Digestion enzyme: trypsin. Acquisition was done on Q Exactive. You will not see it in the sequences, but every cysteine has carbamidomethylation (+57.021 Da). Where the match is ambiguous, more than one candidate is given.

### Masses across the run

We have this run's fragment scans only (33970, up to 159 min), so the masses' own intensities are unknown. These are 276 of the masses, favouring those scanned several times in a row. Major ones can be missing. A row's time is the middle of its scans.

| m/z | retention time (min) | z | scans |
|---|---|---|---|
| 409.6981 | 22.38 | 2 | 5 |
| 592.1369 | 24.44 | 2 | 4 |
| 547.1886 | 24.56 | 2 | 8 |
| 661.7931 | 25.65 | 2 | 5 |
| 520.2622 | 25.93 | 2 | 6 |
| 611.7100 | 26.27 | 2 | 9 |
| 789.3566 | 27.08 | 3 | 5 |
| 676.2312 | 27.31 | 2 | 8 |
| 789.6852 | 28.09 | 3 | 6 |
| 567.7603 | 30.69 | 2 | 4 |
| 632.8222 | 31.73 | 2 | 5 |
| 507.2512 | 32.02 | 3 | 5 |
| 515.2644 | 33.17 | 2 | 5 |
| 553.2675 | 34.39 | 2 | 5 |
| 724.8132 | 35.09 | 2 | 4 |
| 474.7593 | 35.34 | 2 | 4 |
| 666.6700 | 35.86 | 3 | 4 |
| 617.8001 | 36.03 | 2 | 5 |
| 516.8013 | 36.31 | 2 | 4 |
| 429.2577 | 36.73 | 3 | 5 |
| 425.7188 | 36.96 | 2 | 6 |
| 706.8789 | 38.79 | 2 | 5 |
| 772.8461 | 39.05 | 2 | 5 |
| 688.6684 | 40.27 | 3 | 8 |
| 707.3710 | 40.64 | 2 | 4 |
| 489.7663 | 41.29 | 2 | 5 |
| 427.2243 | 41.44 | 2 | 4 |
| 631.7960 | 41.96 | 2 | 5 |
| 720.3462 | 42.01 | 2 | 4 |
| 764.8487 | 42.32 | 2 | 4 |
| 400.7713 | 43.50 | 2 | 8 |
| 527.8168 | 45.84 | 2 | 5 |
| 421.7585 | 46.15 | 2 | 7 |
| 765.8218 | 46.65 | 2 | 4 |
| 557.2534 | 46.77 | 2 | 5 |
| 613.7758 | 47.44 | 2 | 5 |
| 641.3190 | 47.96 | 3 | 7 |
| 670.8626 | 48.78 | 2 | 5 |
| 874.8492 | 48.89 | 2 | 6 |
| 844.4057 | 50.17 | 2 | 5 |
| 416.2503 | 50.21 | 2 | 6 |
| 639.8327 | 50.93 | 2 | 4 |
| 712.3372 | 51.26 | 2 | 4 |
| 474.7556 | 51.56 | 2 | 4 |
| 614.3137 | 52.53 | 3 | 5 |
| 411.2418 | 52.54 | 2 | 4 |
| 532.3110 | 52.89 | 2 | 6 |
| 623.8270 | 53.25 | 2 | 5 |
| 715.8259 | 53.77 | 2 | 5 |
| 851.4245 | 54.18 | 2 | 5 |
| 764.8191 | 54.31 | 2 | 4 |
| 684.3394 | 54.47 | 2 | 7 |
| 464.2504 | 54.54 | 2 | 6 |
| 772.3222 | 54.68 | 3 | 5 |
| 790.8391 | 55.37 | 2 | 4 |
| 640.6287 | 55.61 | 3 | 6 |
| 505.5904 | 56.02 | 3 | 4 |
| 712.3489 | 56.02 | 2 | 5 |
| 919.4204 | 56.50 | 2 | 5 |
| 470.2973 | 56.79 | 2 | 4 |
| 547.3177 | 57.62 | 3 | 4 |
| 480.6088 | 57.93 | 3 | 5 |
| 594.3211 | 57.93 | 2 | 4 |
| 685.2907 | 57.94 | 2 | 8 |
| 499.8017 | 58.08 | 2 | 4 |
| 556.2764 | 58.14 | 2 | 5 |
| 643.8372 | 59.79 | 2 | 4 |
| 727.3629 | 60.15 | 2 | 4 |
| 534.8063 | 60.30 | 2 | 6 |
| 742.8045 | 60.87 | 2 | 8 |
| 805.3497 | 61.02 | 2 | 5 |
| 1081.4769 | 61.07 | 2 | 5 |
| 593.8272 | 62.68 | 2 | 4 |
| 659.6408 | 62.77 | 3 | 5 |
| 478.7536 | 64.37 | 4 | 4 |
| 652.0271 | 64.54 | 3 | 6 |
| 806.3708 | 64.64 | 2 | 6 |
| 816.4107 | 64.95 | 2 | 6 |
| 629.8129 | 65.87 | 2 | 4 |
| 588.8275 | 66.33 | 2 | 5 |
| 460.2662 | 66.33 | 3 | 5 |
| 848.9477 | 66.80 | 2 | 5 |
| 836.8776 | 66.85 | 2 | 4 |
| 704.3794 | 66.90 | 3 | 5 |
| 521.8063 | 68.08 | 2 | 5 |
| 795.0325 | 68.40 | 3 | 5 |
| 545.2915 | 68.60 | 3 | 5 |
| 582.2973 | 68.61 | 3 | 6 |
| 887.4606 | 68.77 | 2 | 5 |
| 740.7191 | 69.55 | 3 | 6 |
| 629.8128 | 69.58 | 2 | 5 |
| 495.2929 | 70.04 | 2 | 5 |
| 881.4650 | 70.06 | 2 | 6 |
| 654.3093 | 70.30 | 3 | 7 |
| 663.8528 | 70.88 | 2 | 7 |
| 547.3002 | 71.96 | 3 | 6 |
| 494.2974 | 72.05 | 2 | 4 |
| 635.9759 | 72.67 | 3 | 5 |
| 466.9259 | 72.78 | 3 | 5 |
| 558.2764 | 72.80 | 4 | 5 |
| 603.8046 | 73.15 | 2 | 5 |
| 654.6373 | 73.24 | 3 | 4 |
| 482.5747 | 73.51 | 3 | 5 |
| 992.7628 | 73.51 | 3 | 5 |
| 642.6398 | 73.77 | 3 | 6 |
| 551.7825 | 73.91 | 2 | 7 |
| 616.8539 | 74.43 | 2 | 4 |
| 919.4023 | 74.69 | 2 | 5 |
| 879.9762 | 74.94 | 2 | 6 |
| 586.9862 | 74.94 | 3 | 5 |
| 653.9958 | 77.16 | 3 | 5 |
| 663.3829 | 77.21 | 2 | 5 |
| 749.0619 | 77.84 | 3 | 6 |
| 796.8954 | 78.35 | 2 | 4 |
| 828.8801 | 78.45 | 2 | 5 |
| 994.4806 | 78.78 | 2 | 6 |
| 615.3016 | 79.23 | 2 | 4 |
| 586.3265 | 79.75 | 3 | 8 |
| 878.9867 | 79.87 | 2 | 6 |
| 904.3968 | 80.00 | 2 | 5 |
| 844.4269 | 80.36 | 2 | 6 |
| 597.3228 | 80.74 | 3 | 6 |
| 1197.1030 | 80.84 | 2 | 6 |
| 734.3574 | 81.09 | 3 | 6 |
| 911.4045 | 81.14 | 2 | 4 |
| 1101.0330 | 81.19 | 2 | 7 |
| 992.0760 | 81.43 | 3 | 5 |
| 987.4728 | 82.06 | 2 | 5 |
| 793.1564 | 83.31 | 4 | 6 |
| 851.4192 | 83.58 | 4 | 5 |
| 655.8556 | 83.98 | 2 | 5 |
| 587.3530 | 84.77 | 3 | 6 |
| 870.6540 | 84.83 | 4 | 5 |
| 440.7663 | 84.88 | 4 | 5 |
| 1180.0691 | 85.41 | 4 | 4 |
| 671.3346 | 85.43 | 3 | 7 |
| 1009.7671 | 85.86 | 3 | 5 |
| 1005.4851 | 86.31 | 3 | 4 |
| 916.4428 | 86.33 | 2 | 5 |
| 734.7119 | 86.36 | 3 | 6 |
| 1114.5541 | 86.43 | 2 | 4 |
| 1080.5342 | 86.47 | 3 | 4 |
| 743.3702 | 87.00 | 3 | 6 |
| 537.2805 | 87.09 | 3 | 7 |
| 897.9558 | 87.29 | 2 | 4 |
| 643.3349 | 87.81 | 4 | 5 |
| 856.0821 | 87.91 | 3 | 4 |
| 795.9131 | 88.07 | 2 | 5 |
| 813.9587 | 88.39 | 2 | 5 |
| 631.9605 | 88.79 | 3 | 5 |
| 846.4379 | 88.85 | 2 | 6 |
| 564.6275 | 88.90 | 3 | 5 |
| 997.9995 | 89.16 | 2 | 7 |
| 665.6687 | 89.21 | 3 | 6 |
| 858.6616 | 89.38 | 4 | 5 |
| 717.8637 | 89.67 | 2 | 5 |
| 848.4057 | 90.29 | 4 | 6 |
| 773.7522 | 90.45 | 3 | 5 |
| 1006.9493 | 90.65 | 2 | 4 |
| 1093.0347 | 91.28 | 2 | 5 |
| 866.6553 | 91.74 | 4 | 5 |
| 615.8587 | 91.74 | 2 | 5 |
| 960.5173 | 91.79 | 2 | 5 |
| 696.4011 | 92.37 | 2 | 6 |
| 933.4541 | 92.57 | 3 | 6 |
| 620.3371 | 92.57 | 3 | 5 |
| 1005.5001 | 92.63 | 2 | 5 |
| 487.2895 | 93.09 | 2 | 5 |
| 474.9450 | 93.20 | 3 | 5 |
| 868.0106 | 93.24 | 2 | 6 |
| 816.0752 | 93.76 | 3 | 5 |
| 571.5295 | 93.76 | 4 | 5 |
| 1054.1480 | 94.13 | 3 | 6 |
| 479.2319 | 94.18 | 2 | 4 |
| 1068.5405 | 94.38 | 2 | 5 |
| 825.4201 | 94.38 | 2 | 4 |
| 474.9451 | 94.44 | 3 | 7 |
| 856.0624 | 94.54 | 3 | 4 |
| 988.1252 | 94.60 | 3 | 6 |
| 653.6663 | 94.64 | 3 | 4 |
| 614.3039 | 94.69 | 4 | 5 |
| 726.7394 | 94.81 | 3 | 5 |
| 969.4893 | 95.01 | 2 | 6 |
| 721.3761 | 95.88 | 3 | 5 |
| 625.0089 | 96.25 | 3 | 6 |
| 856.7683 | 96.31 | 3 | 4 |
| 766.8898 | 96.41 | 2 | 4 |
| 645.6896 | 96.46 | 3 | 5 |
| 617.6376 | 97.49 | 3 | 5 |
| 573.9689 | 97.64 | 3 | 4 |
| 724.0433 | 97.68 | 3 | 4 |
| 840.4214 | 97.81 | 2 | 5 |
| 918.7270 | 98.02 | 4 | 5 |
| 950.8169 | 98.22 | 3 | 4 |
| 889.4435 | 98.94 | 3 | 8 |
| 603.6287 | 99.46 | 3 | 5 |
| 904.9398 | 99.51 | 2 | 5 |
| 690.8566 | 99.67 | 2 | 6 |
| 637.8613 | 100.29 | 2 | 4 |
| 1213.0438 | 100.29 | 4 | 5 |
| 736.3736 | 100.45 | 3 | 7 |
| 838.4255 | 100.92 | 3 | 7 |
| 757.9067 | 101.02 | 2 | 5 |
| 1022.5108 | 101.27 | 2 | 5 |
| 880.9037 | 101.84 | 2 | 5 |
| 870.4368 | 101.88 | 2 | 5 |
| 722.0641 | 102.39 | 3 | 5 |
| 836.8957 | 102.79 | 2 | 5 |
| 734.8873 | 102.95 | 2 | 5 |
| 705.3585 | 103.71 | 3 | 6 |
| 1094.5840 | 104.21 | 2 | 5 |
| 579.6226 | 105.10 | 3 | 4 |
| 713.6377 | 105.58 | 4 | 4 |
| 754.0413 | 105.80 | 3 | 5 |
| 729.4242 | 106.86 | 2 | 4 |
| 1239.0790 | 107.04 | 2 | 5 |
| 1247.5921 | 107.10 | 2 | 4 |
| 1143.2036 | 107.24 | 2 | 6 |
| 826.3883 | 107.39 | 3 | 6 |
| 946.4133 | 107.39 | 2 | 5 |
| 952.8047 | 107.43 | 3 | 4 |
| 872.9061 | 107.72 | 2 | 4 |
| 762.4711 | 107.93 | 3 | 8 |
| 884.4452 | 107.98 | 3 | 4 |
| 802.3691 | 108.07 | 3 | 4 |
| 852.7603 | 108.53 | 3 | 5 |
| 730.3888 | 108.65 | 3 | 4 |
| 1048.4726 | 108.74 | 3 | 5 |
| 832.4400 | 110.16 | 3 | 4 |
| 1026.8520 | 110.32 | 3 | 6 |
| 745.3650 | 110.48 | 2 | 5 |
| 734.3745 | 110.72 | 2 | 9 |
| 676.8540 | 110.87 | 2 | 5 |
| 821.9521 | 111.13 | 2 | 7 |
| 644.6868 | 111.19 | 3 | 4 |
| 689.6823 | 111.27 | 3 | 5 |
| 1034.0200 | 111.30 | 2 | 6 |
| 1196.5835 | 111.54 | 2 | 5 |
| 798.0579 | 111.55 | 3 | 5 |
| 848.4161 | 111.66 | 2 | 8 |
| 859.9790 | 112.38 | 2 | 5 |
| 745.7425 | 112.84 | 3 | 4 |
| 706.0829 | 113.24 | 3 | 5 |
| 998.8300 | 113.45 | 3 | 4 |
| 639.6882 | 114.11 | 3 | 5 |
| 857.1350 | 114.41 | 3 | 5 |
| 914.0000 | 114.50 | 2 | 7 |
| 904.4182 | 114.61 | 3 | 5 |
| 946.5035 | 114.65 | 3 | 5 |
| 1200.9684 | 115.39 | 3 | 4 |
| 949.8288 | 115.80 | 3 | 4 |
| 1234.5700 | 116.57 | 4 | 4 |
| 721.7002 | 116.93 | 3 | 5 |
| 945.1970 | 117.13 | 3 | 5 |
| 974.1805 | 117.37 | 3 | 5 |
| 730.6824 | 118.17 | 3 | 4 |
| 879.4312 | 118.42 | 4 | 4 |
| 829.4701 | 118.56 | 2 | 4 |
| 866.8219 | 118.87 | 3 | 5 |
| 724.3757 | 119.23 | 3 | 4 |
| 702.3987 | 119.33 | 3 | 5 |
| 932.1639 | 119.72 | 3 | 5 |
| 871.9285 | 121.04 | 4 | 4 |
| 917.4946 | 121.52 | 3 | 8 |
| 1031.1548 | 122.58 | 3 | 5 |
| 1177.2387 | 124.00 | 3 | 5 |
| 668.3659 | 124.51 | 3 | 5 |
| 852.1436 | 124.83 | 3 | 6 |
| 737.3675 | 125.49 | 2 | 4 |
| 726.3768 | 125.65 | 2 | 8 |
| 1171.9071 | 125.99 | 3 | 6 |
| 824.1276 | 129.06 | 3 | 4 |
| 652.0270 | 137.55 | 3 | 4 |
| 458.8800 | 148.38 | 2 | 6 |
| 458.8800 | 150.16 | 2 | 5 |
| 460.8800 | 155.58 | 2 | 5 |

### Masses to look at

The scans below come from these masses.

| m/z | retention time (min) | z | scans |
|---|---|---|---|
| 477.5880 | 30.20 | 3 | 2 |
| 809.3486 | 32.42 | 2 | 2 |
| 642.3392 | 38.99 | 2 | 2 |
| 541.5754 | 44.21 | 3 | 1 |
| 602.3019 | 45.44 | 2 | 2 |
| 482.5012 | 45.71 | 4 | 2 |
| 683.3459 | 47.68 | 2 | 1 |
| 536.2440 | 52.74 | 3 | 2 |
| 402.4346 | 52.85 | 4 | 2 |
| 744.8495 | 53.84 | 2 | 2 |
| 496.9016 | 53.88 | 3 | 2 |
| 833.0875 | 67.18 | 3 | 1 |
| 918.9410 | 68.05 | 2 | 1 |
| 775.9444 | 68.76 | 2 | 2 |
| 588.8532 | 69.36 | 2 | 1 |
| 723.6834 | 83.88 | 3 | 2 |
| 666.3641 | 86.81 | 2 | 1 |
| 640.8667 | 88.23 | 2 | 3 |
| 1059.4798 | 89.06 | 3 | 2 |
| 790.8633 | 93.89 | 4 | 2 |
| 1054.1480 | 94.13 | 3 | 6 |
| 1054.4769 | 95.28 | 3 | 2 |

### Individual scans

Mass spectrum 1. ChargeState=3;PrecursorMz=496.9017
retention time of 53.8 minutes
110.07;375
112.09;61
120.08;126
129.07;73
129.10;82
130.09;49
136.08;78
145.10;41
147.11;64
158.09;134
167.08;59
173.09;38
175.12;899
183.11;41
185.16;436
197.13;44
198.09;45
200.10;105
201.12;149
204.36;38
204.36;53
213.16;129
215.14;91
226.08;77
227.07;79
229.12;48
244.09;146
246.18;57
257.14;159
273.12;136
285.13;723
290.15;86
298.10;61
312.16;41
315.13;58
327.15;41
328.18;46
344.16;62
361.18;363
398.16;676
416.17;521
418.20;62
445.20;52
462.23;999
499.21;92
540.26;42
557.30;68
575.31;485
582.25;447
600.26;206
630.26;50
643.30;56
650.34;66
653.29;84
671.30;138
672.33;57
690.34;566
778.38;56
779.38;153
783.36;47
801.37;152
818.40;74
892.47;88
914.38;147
Leading candidate: HFMPSAQDLTADR (0.99)
Fragment assignments: 175.12: y1 +R, 290.15: y2 +D, 361.18: y3 +A, 462.23: y4 +T, 575.31: y5 +L, 690.34: y6 +D, 818.40: y7 +Q, 285.13: b2 +HF, 416.17: b3 +M, 600.26: b5 +PS, 671.30: b6 +A, 914.38: b8 +QD, 158.09: y1-NH3, 273.12: y2-NH3, 344.16: y3-NH3, 445.20: y4-NH3, 557.30: y5-H2O, 672.33: y6-H2O, 801.37: y7-NH3, 398.16: b3-H2O, 582.25: b5-H2O, 653.29: b6-H2O, 327.15: b6-H2O++, 257.14: a2, 643.30: a6, 145.10: int. TA-CO, 173.09: int. TA, 197.13: int. LT-H2O, 200.10: int. AQ, 201.12: int. DL-CO, 215.14: int. LT, 229.12: int. DL, 244.09: int. QD, 315.13: int. AQD, 499.21: int. PSAQD, 110.07: Imm-H, 112.09: Imm-R-NH3, 120.08: Imm-F

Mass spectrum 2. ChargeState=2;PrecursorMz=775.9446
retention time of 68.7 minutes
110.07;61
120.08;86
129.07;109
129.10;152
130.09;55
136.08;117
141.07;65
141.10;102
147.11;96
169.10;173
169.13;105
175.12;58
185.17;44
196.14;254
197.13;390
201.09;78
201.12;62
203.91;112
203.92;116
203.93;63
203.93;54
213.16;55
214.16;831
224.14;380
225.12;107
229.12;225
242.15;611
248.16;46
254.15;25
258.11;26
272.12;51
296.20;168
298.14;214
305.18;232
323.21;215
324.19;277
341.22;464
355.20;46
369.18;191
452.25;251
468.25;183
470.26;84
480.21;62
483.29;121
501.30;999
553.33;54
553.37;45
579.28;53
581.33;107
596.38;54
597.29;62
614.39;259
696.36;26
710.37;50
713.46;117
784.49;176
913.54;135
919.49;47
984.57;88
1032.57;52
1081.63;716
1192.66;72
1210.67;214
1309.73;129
Leading candidate: QLVEPAEAVLPVGTK (0.99)
Fragment assignments: 147.11: y1 +K, 248.16: y2 +T, 305.18: y3 +G, 501.30: y5 +PV, 614.39: y6 +L, 713.46: y7 +V, 784.49: y8 +A, 913.54: y9 +E, 984.57: y10 +A, 1081.63: y11 +P, 1210.67: y12 +E, 1309.73: y13 +V, 242.15: b2 +QL, 341.22: b3 +V, 470.26: b4 +E, 129.10: y1-H2O, 130.09: y1-NH3, 483.29: y5-H2O, 596.38: y6-H2O, 1192.66: y12-H2O, 224.14: b2-H2O, 225.12: b2-NH3, 323.21: b3-H2O, 324.19: b3-NH3, 452.25: b4-H2O, 919.49: b9-H2O, 1032.57: b10-H2O, 214.16: a2, 141.10: int. PA-CO, 169.10: int. PA, 169.13: int. PV-CO, 185.17: int. LV-CO, 197.13: int. PV, 201.09: int. AE, 201.12: int. VE-CO, 213.16: int. LV, 229.12: int. VE, 254.15: int. PVG, 272.12: int. AEA, 298.14: int. EPA, 355.20: int. PVGT, 369.18: int. PAEA, 468.25: int. PAEAV, 581.33: int. PAEAVL

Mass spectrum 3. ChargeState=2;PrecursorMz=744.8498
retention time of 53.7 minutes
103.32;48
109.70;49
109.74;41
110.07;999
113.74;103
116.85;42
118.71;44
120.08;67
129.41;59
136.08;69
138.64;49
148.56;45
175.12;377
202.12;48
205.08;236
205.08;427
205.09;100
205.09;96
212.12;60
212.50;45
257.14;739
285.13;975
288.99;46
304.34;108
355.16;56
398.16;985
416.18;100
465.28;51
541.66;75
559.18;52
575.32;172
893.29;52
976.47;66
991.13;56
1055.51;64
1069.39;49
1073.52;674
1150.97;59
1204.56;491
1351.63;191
Same neutral mass as scan 1, at another charge and at about the same time. The peaks in common include scan 1's b2, b3, y1 and y5.
Leading candidate: HFMPSAQDLTADR (0.99)
Fragment assignments: 175.12: y1 +R, 575.32: y5, 976.47: y9, 1073.52: y10 +P, 1204.56: y11 +M, 1351.63: y12 +F, 285.13: b2 +HF, 416.18: b3 +M, 1055.51: y10-H2O, 398.16: b3-H2O, 257.14: a2, 110.07: Imm-H, 120.08: Imm-F

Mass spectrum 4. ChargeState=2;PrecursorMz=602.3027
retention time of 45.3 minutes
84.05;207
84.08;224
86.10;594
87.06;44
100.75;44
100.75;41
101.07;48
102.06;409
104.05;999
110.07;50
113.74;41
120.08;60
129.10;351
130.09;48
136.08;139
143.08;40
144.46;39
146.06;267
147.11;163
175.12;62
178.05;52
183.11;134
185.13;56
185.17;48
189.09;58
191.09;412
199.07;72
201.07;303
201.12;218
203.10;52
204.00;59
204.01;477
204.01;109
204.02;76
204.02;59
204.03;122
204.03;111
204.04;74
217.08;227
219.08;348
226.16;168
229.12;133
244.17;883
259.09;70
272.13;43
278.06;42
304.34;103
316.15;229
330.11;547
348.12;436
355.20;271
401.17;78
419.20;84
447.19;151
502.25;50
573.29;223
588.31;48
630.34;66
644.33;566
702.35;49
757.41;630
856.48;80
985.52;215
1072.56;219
Leading candidate: MSEVIAAEEPK (0.99)
Fragment assignments: 147.11: y1 +K, 244.17: y2 +P, 502.25: y4 +EE, 573.29: y5 +A, 644.33: y6 +A, 757.41: y7 +I, 856.48: y8 +V, 985.52: y9 +E, 1072.56: y10 +S, 219.08: b2 +MS, 348.12: b3 +E, 447.19: b4 +V, 702.35: b7 +IAA, 129.10: y1-H2O, 130.09: y1-NH3, 226.16: y2-H2O, 355.20: y3-H2O, 201.07: b2-H2O, 330.11: b3-H2O, 191.09: a2, 419.20: a4, 143.08: int. AA, 185.13: int. IA, 189.09: int. SE-CO, 199.07: int. SE-H2O, 201.12: int. EV-CO, 217.08: int. SE, 229.12: int. EV, 259.09: int. EE, 272.13: int. AAE, 316.15: int. SEV, 401.17: int. AAEE, 84.05: Imm-E-H2O, 84.08: Imm-K-NH3, 86.10: Imm-L/I, 102.06: Imm-E, 104.05: Imm-M

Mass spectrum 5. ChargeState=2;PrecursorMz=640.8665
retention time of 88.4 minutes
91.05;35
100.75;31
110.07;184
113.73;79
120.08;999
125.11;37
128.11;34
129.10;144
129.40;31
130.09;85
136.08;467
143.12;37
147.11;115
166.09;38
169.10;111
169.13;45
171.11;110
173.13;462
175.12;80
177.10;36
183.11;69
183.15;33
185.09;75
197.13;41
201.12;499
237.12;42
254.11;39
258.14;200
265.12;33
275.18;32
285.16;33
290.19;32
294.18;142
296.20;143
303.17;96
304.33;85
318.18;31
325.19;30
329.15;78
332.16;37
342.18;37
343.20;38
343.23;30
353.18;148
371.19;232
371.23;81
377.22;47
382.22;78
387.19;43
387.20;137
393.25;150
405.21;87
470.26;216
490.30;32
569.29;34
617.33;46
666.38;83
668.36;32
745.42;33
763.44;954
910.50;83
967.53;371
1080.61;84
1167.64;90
Leading candidate: LSLGFPSSVVFK (0.99)
Fragment assignments: 147.11: y1 +K, 294.18: y2 +F, 393.25: y3 +V, 666.38: y6 +SSV, 763.44: y7 +P, 382.22: y7++, 910.50: y8 +F, 967.53: y9 +G, 1080.61: y10 +L, 1167.64: y11 +S, 201.12: b2 +LS, 371.23: b4 +LG, 129.10: y1-H2O, 130.09: y1-NH3, 745.42: y7-H2O, 183.11: b2-H2O, 296.20: b3-H2O, 173.13: a2, 343.23: a4, 143.12: int. LG-CO, 171.11: int. LG, 185.09: int. PS, 258.14: int. SLG, 318.18: int. LGF, 332.16: int. FPS, 371.19: int. PSSV, 405.21: int. SLGF, 470.26: int. PSSVV, 617.33: int. PSSVVF, 120.08: Imm-F

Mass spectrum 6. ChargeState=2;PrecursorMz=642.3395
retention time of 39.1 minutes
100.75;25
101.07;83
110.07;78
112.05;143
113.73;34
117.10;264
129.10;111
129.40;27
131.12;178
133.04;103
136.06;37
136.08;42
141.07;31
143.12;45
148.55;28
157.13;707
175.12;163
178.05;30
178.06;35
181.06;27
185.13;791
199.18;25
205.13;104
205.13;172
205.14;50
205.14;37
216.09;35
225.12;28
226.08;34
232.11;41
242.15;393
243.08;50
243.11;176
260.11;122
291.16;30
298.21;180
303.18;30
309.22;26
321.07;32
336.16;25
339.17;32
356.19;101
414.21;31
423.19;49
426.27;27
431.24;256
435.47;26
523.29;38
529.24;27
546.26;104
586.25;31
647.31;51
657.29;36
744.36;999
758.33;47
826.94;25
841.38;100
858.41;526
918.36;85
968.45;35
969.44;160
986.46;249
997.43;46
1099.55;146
Leading candidate: AIIQNPTDQQR (0.99)
Fragment assignments: 175.12: y1 +R, 303.18: y2 +Q, 431.24: y3 +Q, 546.26: y4 +D, 647.31: y5 +T, 744.36: y6 +P, 858.41: y7 +N, 986.46: y8 +Q, 1099.55: y9 +I, 185.13: b2 +AI, 298.21: b3 +I, 426.27: b4 +Q, 414.21: y3-NH3, 529.24: y4-NH3, 841.38: y7-NH3, 968.45: y8-H2O, 969.44: y8-NH3, 523.29: b5-NH3, 157.13: a2, 242.15: int. IQ, 243.11: int. QN, 356.19: int. IQN, 101.07: Imm-Q

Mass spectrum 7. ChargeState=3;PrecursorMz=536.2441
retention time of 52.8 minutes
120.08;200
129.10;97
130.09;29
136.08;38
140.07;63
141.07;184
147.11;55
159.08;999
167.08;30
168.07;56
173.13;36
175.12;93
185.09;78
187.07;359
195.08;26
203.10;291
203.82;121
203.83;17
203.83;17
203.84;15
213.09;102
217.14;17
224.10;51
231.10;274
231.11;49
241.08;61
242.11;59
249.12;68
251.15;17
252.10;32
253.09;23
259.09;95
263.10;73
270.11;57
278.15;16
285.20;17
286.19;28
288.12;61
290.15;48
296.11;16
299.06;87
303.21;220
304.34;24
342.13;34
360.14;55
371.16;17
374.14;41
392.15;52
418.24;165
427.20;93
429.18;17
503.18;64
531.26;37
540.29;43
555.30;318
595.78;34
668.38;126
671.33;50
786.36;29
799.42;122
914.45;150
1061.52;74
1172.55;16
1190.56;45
Leading candidate: DATEEFDMLHDRK (0.99)
Fragment assignments: 147.11: y1 +K, 303.21: y2 +R, 418.24: y3 +D, 555.30: y4 +H, 278.15: y4++, 668.38: y5 +L, 799.42: y6 +M, 914.45: y7 +D, 1061.52: y8 +F, 531.26: y8++, 1190.56: y9 +E, 595.78: y9++, 187.07: b2 +DA, 288.12: b3 +T, 129.10: y1-H2O, 130.09: y1-NH3, 285.20: y2-H2O, 286.19: y2-NH3, 1172.55: y9-H2O, 270.11: b3-H2O, 159.08: a2, 203.10: int. TE-CO, 213.09: int. TE-H2O, 231.10: int. TE, 241.08: int. EE-H2O, 251.15: int. LH, 253.09: int. HD, 259.09: int. EE, 263.10: int. FD, 342.13: int. TEE-H2O, 360.14: int. TEE, 374.14: int. EFD-H2O, 392.15: int. EFD, 120.08: Imm-F

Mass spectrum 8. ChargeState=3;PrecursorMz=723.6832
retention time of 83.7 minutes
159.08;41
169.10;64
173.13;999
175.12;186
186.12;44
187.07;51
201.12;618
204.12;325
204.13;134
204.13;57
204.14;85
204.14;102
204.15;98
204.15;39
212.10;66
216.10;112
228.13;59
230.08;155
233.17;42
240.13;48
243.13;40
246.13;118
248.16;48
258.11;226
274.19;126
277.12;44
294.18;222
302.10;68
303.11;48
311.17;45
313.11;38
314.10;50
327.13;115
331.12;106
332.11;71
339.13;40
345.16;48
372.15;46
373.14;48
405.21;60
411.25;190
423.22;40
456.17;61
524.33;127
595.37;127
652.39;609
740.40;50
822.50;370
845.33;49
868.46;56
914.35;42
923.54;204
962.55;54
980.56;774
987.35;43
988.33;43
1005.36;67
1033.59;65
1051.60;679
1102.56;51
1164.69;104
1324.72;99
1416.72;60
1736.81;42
Leading candidate: none found

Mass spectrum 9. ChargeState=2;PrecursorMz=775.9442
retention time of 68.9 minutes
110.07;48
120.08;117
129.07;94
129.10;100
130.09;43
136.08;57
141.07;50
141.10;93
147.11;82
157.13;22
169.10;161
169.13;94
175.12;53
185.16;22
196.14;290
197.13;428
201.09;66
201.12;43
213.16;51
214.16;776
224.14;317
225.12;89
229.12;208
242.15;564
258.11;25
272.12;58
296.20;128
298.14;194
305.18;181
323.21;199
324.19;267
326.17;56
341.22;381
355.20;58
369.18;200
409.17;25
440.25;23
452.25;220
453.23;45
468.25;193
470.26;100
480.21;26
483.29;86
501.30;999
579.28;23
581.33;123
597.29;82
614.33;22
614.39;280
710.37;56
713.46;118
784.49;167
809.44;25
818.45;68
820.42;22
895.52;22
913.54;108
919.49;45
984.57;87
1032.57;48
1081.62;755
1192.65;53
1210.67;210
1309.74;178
The same precursor as scan 2 and at about the same time. The peaks in common include that scan's y6, y7, y8, y9, y10, y11, y12 and y13.
Leading candidate: QLVEPAEAVLPVGTK (0.99)
Fragment assignments: 147.11: y1 +K, 305.18: y3 +GT, 501.30: y5 +PV, 614.39: y6 +L, 713.46: y7 +V, 784.49: y8 +A, 913.54: y9 +E, 984.57: y10 +A, 1081.62: y11 +P, 1210.67: y12 +E, 1309.74: y13 +V, 242.15: b2 +QL, 341.22: b3 +V, 470.26: b4 +E, 129.10: y1-H2O, 130.09: y1-NH3, 483.29: y5-H2O, 895.52: y9-H2O, 1192.65: y12-H2O, 224.14: b2-H2O, 225.12: b2-NH3, 323.21: b3-H2O, 324.19: b3-NH3, 452.25: b4-H2O, 453.23: b4-NH3, 820.42: b8-H2O, 919.49: b9-H2O, 1032.57: b10-H2O, 214.16: a2, 141.10: int. PA-CO, 169.10: int. PA, 169.13: int. PV-CO, 185.16: int. LV-CO, 197.13: int. PV, 201.09: int. AE, 201.12: int. VE-CO, 213.16: int. LV, 229.12: int. VE, 272.12: int. AEA, 298.14: int. EPA, 326.17: int. VEP, 355.20: int. PVGT, 369.18: int. PAEA, 468.25: int. PAEAV, 581.33: int. PAEAVL

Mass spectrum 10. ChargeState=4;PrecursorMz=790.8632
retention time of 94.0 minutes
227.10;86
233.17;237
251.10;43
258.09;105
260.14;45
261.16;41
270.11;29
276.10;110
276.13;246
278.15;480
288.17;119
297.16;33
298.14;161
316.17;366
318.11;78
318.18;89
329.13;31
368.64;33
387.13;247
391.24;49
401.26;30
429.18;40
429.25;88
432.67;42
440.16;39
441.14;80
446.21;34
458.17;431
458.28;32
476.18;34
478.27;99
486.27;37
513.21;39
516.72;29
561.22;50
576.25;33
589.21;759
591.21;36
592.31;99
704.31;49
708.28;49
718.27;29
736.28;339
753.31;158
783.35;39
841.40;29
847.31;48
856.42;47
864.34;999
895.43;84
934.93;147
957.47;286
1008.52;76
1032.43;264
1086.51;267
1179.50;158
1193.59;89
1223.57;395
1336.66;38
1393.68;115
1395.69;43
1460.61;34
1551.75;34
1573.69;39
Leading candidate: CPEAMFQPAFLGMESAGIHETTYNSIMK (0.99)
Fragment assignments: 278.15: y2 +MK, 391.24: y3 +I, 478.27: y4 +S, 592.31: y5 +N, 856.42: y7 +TY, 957.47: y8 +T, 1086.51: y9 +E, 1223.57: y10 +H, 1336.66: y11 +I, 1393.68: y12 +G, 1551.75: y14 +SA, 934.93: y17++ +GME, 258.09: b2 +CP, 387.13: b3 +E, 458.17: b4 +A, 589.21: b5 +M, 736.28: b6 +F, 864.34: b7 +Q, 1032.43: b9 +PA, 1179.50: b10 +F, 260.14: y2-H2O, 440.16: b4-H2O, 718.27: b6-H2O, 847.31: b7-NH3, 561.22: a5, 708.28: a6, 227.10: int. PE, 233.17: int. FL-CO, 261.16: int. FL, 276.13: int. FQ, 297.16: int. QPA, 298.14: int. PEA, 316.17: int. PAF, 318.11: int. GME, 318.18: int. FLG, 429.18: int. PEAM, 429.25: int. PAFL, 446.21: int. NSIM, 486.27: int. PAFLG, 576.25: int. PEAMF, 704.31: int. PEAMFQ

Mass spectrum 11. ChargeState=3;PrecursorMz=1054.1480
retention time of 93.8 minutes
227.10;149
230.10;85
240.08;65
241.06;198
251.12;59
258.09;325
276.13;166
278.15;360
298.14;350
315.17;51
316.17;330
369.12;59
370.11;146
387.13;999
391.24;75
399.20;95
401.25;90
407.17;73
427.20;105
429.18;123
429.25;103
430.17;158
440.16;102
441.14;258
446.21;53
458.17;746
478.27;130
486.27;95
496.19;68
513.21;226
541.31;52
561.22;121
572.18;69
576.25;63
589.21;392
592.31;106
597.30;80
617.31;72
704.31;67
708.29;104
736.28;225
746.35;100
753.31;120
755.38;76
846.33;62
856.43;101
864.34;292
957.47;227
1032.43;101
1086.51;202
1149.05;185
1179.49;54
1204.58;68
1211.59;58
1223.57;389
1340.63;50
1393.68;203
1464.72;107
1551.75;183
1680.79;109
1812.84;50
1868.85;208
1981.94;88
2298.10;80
Same neutral mass as scan 10, in a different charge state and at about the same time. Recurring here: that scan's y4, y5, y7, y8, y9, y10, y12 and y14.
Leading candidate: CPEAMFQPAFLGMESAGIHETTYNSIMK (0.99)
Fragment assignments: 278.15: y2 +MK, 391.24: y3 +I, 478.27: y4 +S, 592.31: y5 +N, 755.38: y6 +Y, 856.43: y7 +T, 957.47: y8 +T, 1086.51: y9 +E, 1223.57: y10 +H, 1393.68: y12 +GI, 1464.72: y13 +A, 1551.75: y14 +S, 1680.79: y15 +E, 1868.85: y17 +GM, 1981.94: y18 +L, 1149.05: y21++ +PAF, 258.09: b2 +CP, 387.13: b3 +E, 458.17: b4 +A, 589.21: b5 +M, 736.28: b6 +F, 864.34: b7 +Q, 1032.43: b9 +PA, 1179.49: b10 +F, 240.08: b2-H2O, 369.12: b3-H2O, 440.16: b4-H2O, 846.33: b7-H2O, 230.10: a2, 430.17: a4, 561.22: a5, 708.29: a6, 227.10: int. PE, 276.13: int. FQ, 298.14: int. PEA, 315.17: int. NSI, 316.17: int. PAF, 407.17: int. MFQ, 429.18: int. PEAM, 429.25: int. PAFL, 446.21: int. NSIM, 486.27: int. PAFLG, 576.25: int. PEAMF, 617.31: int. PAFLGM, 704.31: int. PEAMFQ

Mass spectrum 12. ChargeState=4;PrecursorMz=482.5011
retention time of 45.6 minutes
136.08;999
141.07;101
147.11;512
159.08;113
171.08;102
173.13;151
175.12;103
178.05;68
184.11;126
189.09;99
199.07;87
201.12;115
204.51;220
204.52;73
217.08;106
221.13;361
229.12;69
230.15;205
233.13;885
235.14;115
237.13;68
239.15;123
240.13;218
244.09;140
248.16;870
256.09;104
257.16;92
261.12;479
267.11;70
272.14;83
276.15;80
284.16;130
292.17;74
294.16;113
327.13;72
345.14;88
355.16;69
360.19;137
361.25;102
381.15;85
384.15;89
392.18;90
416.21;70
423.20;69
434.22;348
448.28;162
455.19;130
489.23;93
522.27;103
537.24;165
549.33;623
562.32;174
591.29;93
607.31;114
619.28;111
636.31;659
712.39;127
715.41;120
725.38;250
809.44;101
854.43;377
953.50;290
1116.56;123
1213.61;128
Leading candidate: AGTDQKLPYVEYKGETK (0.98)
Fragment assignments: 147.11: y1 +K, 248.16: y2 +T, 434.22: y4 +GE, 562.32: y5 +K, 725.38: y6 +Y, 854.43: y7 +E, 953.50: y8 +V, 1116.56: y9 +Y, 1213.61: y10 +P, 607.31: y10++, 345.14: b4, 230.15: y2-H2O, 416.21: y4-H2O, 327.13: b4-H2O, 455.19: b5-H2O, 360.19: int. PYV, 392.18: int. YVE, 489.23: int. PYVE, 136.08: Imm-Y
Apparently also in the isolation window: VGVHENPYTSLTK (3+, m/z 482.25): 361.25: y3, 448.28: y4, 522.27: b5, 549.33: y5, 636.31: b6, 712.39: y6, 809.44: y7

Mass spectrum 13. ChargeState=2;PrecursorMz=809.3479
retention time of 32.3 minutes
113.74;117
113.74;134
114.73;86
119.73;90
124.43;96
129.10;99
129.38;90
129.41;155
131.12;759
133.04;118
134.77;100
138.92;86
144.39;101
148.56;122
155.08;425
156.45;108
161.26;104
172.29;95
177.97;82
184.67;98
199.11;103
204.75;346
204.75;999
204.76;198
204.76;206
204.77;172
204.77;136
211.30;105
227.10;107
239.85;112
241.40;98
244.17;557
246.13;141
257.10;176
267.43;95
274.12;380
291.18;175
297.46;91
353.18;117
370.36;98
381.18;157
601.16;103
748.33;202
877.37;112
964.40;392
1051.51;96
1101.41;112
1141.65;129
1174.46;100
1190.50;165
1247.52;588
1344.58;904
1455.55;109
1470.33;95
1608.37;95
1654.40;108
Leading candidate: ICPGPESESQECPK (0.99)
Fragment assignments: 244.17: y2 +PK, 748.33: y6, 877.37: y7 +E, 964.40: y8 +S, 1190.50: y10 +PE, 1247.52: y11 +G, 1344.58: y12 +P, 274.12: b2 +IC, 129.10: y1-H2O, 246.13: a2, 381.18: int. PGPE, 133.04: Imm-C(cam)

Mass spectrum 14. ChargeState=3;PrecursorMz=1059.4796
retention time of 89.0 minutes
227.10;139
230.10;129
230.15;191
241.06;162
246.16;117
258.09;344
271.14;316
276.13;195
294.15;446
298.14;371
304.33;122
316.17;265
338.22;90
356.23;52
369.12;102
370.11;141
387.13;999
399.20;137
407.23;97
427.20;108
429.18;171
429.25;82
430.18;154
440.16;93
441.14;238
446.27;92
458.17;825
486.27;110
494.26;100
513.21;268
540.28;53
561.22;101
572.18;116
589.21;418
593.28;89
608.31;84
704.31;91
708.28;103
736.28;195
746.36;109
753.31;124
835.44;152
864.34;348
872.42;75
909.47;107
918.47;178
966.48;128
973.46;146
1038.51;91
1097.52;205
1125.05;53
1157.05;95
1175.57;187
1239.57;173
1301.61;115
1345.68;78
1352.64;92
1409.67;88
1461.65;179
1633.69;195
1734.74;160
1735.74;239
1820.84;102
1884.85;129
Against scan 10, the neutral mass is about 15.99 Da heavier. Shared peaks include that scan's b2, b3, b4, b5, b6 and b7. Moved by the same mass: scan 10's y2 to 294.15, y3 to 407.23, y4 to 494.26, y5 to 608.31, y7 to 872.42.
Leading candidate: CPEAMFQPAFLGMESAGIHETTYNSIM[+15.9949]K (0.99)
Fragment assignments: 294.15: y2 +M[+15.9949]K, 407.23: y3 +I, 494.26: y4 +S, 608.31: y5 +N, 872.42: y7 +TY, 973.46: y8 +T, 1239.57: y10 +HE, 1352.64: y11 +I, 1409.67: y12 +G, 1884.85: y17, 1157.05: y21++, 258.09: b2 +CP, 387.13: b3 +E, 458.17: b4 +A, 589.21: b5 +M, 736.28: b6 +F, 864.34: b7 +Q, 230.15: y2-CH4SO, 909.47: y8-CH4SO, 1038.51: y9-CH4SO, 1175.57: y10-CH4SO, 1345.68: y12-CH4SO, 1820.84: y17-CH4SO, 1125.05: y21-CH4SO++, 369.12: b3-H2O, 440.16: b4-H2O, 230.10: a2, 430.18: a4, 561.22: a5, 708.28: a6, 227.10: int. PE, 276.13: int. FQ, 298.14: int. PEA, 316.17: int. PAF, 429.18: int. PEAM, 429.25: int. PAFL, 486.27: int. PAFLG, 704.31: int. PEAMFQ

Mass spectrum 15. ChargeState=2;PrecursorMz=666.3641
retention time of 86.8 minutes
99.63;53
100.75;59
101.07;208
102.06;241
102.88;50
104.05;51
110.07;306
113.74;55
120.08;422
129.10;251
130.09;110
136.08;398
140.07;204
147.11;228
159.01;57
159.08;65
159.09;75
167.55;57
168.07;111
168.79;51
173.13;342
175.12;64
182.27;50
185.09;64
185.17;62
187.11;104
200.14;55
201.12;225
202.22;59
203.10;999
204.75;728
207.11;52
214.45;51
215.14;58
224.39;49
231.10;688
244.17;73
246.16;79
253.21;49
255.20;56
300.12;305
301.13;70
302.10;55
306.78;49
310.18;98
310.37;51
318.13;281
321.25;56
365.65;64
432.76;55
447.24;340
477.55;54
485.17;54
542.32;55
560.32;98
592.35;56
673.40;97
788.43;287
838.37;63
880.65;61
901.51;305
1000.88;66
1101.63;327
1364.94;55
Leading candidate: TESLLDLLHYK (0.99)
Fragment assignments: 147.11: y1 +K, 310.18: y2 +Y, 447.24: y3 +H, 560.32: y4 +L, 673.40: y5 +L, 788.43: y6 +D, 901.51: y7 +L, 1101.63: y9 +SL, 231.10: b2 +TE, 318.13: b3 +S, 129.10: y1-H2O, 130.09: y1-NH3, 300.12: b3-H2O, 203.10: a2, 173.13: int. SL-CO, 201.12: int. SL, 301.13: int. HY, 102.06: Imm-E, 110.07: Imm-H, 136.08: Imm-Y

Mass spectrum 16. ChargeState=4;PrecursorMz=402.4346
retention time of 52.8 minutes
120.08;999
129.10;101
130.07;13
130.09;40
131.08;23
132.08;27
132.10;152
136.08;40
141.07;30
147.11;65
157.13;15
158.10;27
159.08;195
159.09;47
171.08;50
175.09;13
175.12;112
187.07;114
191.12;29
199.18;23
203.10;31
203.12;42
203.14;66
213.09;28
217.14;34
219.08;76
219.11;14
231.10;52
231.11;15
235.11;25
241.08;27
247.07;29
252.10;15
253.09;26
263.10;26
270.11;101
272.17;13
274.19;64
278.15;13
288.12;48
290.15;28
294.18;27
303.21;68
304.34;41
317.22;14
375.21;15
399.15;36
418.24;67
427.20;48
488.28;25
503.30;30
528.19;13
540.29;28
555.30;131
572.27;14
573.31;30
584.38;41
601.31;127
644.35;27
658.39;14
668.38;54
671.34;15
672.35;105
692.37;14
Same neutral mass as scan 7, at another charge and at about the same time. Recurring here: that scan's b2, b3, y1, y2, y3, y4, y4++ and y5.
Leading candidate: DATEEFDMLHDRK (0.99)
Fragment assignments: 147.11: y1 +K, 303.21: y2 +R, 418.24: y3 +D, 555.30: y4 +H, 278.15: y4++, 668.38: y5 +L, 187.07: b2 +DA, 288.12: b3 +T, 129.10: y1-H2O, 130.09: y1-NH3, 270.11: b3-H2O, 399.15: b4-H2O, 528.19: b5-H2O, 159.08: a2, 203.10: int. TE-CO, 213.09: int. TE-H2O, 219.08: int. DM-CO, 231.10: int. TE, 235.11: int. FD-CO, 247.07: int. DM, 253.09: int. HD, 263.10: int. FD, 120.08: Imm-F

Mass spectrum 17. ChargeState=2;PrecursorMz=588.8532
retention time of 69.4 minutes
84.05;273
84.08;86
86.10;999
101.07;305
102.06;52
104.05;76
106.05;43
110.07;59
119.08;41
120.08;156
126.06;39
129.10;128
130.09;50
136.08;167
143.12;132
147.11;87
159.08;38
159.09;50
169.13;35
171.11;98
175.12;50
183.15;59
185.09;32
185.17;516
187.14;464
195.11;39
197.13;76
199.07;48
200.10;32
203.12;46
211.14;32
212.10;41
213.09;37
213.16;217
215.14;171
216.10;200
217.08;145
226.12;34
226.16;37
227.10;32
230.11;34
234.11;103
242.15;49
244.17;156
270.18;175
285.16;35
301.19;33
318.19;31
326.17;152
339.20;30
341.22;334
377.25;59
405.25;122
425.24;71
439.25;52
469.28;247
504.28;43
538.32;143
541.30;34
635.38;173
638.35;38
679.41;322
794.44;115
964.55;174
Leading candidate: VLGIDPLPAGPK (0.99)
Fragment assignments: 147.11: y1 +K, 244.17: y2 +P, 301.19: y3 +G, 469.28: y5 +PA, 679.41: y7 +PL, 794.44: y8 +D, 964.55: y10 +GI, 213.16: b2 +VL, 270.18: b3 +G, 129.10: y1-H2O, 130.09: y1-NH3, 226.16: y2-H2O, 185.17: a2, 226.12: int. PAG, 326.17: int. IDP, 339.20: int. LPAG, 439.25: int. IDPL, 84.08: Imm-K-NH3, 86.10: Imm-L/I

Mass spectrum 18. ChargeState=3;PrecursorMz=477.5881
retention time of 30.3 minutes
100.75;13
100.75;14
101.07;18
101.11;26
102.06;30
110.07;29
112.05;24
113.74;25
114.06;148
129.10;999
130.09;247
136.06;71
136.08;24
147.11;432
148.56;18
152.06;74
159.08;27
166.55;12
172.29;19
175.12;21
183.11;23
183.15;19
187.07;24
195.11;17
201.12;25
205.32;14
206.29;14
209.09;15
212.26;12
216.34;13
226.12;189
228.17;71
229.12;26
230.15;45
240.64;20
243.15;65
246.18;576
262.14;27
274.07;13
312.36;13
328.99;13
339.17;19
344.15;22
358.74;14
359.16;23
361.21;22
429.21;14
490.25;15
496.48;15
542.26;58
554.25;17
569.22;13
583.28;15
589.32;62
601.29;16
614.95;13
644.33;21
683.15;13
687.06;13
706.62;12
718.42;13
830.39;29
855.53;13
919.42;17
Leading candidate: [+42.0106]-ANKGEATKVEDVK (0.99)
Fragment assignments: 147.11: y1 +K, 246.18: y2 +V, 361.21: y3 +D, 490.25: y4 +E, 589.32: y5 +V, 114.06: b1 +[+42.0106]-A, 542.26: b5, 129.10: y1-H2O, 130.09: y1-NH3, 228.17: y2-H2O, 339.17: b3-NH3, 344.15: int. VED, 359.16: int. GEAT, 429.21: int. NKGE, 101.11: Imm-K, 102.06: Imm-E

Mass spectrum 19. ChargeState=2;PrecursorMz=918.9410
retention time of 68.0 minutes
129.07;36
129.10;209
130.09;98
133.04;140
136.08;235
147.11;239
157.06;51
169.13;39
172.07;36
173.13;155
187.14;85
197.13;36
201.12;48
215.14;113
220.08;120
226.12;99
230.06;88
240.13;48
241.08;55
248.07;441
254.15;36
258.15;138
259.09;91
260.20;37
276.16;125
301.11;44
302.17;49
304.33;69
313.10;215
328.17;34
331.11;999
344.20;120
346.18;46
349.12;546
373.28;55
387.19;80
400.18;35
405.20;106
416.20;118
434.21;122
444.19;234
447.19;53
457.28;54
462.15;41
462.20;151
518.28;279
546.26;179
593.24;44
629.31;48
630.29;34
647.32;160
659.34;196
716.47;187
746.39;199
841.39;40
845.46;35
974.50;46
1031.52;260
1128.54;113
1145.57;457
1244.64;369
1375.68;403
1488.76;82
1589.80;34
Leading candidate: CSTIMVNGEVVELEEK (0.99)
Fragment assignments: 147.11: y1 +K, 276.16: y2 +E, 405.20: y3 +E, 518.28: y4 +L, 647.32: y5 +E, 746.39: y6 +V, 845.46: y7 +V, 974.50: y8 +E, 1031.52: y9 +G, 1145.57: y10 +N, 1244.64: y11 +V, 1375.68: y12 +M, 1488.76: y13 +I, 1589.80: y14 +T, 248.07: b2 +CS, 349.12: b3 +T, 462.20: b4 +I, 593.24: b5 +M, 129.10: y1-H2O, 130.09: y1-NH3, 258.15: y2-H2O, 387.19: y3-H2O, 629.31: y5-H2O, 630.29: y5-NH3, 1128.54: y10-NH3, 230.06: b2-H2O, 331.11: b3-H2O, 444.19: b4-H2O, 133.04: a1, 220.08: a2, 434.21: a4, 172.07: int. NG, 187.14: int. TI-CO, 197.13: int. TI-H2O, 215.14: int. TI, 241.08: int. EE-H2O, 259.09: int. EE, 301.11: int. NGE, 302.17: int. STI, 328.17: int. TIM-H2O, 346.18: int. TIM, 400.18: int. VNGE

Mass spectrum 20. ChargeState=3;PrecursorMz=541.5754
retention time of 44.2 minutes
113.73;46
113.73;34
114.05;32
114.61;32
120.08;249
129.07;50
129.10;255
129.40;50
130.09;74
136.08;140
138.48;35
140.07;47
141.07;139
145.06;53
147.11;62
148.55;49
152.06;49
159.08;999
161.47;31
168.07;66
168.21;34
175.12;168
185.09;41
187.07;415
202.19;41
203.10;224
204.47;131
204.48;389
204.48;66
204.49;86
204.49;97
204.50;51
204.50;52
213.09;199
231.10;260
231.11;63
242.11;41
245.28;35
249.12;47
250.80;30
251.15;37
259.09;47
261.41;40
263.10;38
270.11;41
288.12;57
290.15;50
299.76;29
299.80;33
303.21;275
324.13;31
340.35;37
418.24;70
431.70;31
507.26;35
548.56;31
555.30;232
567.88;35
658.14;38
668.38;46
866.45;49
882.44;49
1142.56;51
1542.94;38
Compared with scan 7, the neutral mass is about 15.99 Da heavier. Shared peaks include scan 7's b2, b3, y1, y2, y3, y4 and y5.
Leading candidate: DATEEFDM[+15.9949]LHDRK (0.99)
Fragment assignments: 147.11: y1 +K, 303.21: y2 +R, 418.24: y3 +D, 555.30: y4 +H, 668.38: y5 +L, 187.07: b2 +DA, 288.12: b3 +T, 129.10: y1-H2O, 130.09: y1-NH3, 866.45: y7-CH4SO, 1142.56: y9-CH4SO, 270.11: b3-H2O, 159.08: a2, 120.08: Imm-F

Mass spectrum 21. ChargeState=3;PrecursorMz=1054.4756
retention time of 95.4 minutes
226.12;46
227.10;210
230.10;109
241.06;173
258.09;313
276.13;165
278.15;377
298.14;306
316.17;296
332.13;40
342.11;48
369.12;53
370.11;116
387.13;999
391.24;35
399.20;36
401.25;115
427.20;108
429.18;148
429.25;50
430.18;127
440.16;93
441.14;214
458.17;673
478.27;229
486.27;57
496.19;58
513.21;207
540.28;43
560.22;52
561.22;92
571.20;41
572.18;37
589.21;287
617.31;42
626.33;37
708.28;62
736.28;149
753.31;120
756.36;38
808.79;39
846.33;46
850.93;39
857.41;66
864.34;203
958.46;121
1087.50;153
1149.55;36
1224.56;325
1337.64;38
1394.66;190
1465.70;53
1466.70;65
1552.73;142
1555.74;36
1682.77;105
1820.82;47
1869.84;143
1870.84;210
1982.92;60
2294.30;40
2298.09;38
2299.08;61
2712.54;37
Relative to scan 10, the neutral mass is about 0.98 Da heavier. Recurring here: scan 10's b3, b4, b5, b6, b7, y2, y3 and y4. Moved by the same mass: that scan's y7 to 857.41, y8 to 958.46, y9 to 1087.50, y10 to 1224.56, y11 to 1337.64.
Leading candidate: CPEAMFQPAFLGMESAGIHETTYN[+0.9840]SIMK (0.98)
Fragment assignments: 278.15: y2 +MK, 391.24: y3 +I, 478.27: y4 +S, 756.36: y6 +YN[+0.9840], 857.41: y7 +T, 958.46: y8 +T, 1087.50: y9 +E, 1224.56: y10 +H, 1337.64: y11 +I, 1394.66: y12 +G, 1465.70: y13 +A, 1552.73: y14 +S, 1869.84: y17 +GME, 1982.92: y18 +L, 2298.09: y21 +PAF, 1149.55: y21++, 258.09: b2 +CP, 387.13: b3 +E, 458.17: b4 +A, 589.21: b5 +M, 736.28: b6 +F, 864.34: b7 +Q, 369.12: b3-H2O, 440.16: b4-H2O, 571.20: b5-H2O, 846.33: b7-H2O, 230.10: a2, 430.18: a4, 561.22: a5, 708.28: a6, 226.12: int. QP, 227.10: int. PE, 276.13: int. FQ, 298.14: int. PEA, 316.17: int. PAF, 332.13: int. EAM, 429.18: int. PEAM, 429.25: int. PAFL, 486.27: int. PAFLG, 617.31: int. PAFLGM, 1466.70: y13 isotope, 1870.84: y17 isotope, 2299.08: y21 isotope

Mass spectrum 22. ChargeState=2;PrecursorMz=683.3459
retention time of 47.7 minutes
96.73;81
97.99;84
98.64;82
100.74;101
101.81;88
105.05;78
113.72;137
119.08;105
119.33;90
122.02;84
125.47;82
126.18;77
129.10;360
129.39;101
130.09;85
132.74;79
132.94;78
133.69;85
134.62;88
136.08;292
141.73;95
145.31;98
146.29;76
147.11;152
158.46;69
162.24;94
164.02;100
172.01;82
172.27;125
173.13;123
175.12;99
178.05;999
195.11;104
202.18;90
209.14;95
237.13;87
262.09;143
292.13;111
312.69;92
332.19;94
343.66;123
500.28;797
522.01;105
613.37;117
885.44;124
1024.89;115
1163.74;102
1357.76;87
Leading candidate: no peptide assigned

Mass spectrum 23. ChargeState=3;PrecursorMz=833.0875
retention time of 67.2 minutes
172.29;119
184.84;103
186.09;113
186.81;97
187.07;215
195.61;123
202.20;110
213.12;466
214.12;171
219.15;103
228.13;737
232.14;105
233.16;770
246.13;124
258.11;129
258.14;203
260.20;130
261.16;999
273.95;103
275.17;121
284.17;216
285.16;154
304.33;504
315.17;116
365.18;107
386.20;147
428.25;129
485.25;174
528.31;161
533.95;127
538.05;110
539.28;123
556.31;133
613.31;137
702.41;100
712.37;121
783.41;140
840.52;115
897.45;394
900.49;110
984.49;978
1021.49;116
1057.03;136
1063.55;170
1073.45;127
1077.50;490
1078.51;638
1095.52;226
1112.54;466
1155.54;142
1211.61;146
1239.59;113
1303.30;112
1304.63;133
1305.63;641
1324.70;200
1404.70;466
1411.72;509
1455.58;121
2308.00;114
Leading candidate: TGVQGLGEACISLVQSGGAVQSNHK (0.99)
Fragment assignments: 284.17: y2 +HK, 485.25: y4 +SN, 613.31: y5 +Q, 712.37: y6 +V, 783.41: y7 +A, 897.45: y9 +GG, 984.49: y10 +S, 1112.54: y11 +Q, 1211.61: y12 +V, 1324.70: y13 +L, 1411.72: y14 +S, 258.14: b3 +TGV, 386.20: b4 +Q, 556.31: b6 +GL, 1095.52: y11-NH3, 539.28: b6-NH3, 1155.54: b12-H2O, 528.31: a6, 186.09: int. GGA, 228.13: int. GLG, 258.11: int. GEA, 285.16: int. GVQ, 315.17: int. VQS, 428.25: int. SLVQ

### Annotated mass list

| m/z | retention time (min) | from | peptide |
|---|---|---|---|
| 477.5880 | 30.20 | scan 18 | [+42.0106]-ANKGEATKVEDVK |
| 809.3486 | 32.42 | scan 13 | ICPGPESESQECPK |
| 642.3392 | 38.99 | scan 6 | AIIQNPTDQQR |
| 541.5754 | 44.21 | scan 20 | DATEEFDM[+15.9949]LHDRK |
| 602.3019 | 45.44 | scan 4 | MSEVIAAEEPK |
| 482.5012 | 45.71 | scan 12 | AGTDQKLPYVEYKGETK |
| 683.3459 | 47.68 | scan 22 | unknown |
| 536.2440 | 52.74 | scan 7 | DATEEFDMLHDRK |
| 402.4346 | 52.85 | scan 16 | DATEEFDMLHDRK |
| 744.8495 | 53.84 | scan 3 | HFMPSAQDLTADR |
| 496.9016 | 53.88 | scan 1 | HFMPSAQDLTADR |
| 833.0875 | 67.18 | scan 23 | TGVQGLGEACISLVQSGGAVQSNHK |
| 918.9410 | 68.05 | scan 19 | CSTIMVNGEVVELEEK |
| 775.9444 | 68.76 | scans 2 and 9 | QLVEPAEAVLPVGTK |
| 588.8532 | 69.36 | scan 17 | VLGIDPLPAGPK |
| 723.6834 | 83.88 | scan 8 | unknown |
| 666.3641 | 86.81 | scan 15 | TESLLDLLHYK |
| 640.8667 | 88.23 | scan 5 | LSLGFPSSVVFK |
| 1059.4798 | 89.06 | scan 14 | CPEAMFQPAFLGMESAGIHETTYNSIM[+15.9949]K |
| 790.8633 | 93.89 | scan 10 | CPEAMFQPAFLGMESAGIHETTYNSIMK |
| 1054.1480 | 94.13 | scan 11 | CPEAMFQPAFLGMESAGIHETTYNSIMK |
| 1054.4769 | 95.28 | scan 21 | CPEAMFQPAFLGMESAGIHETTYN[+0.9840]SIMK |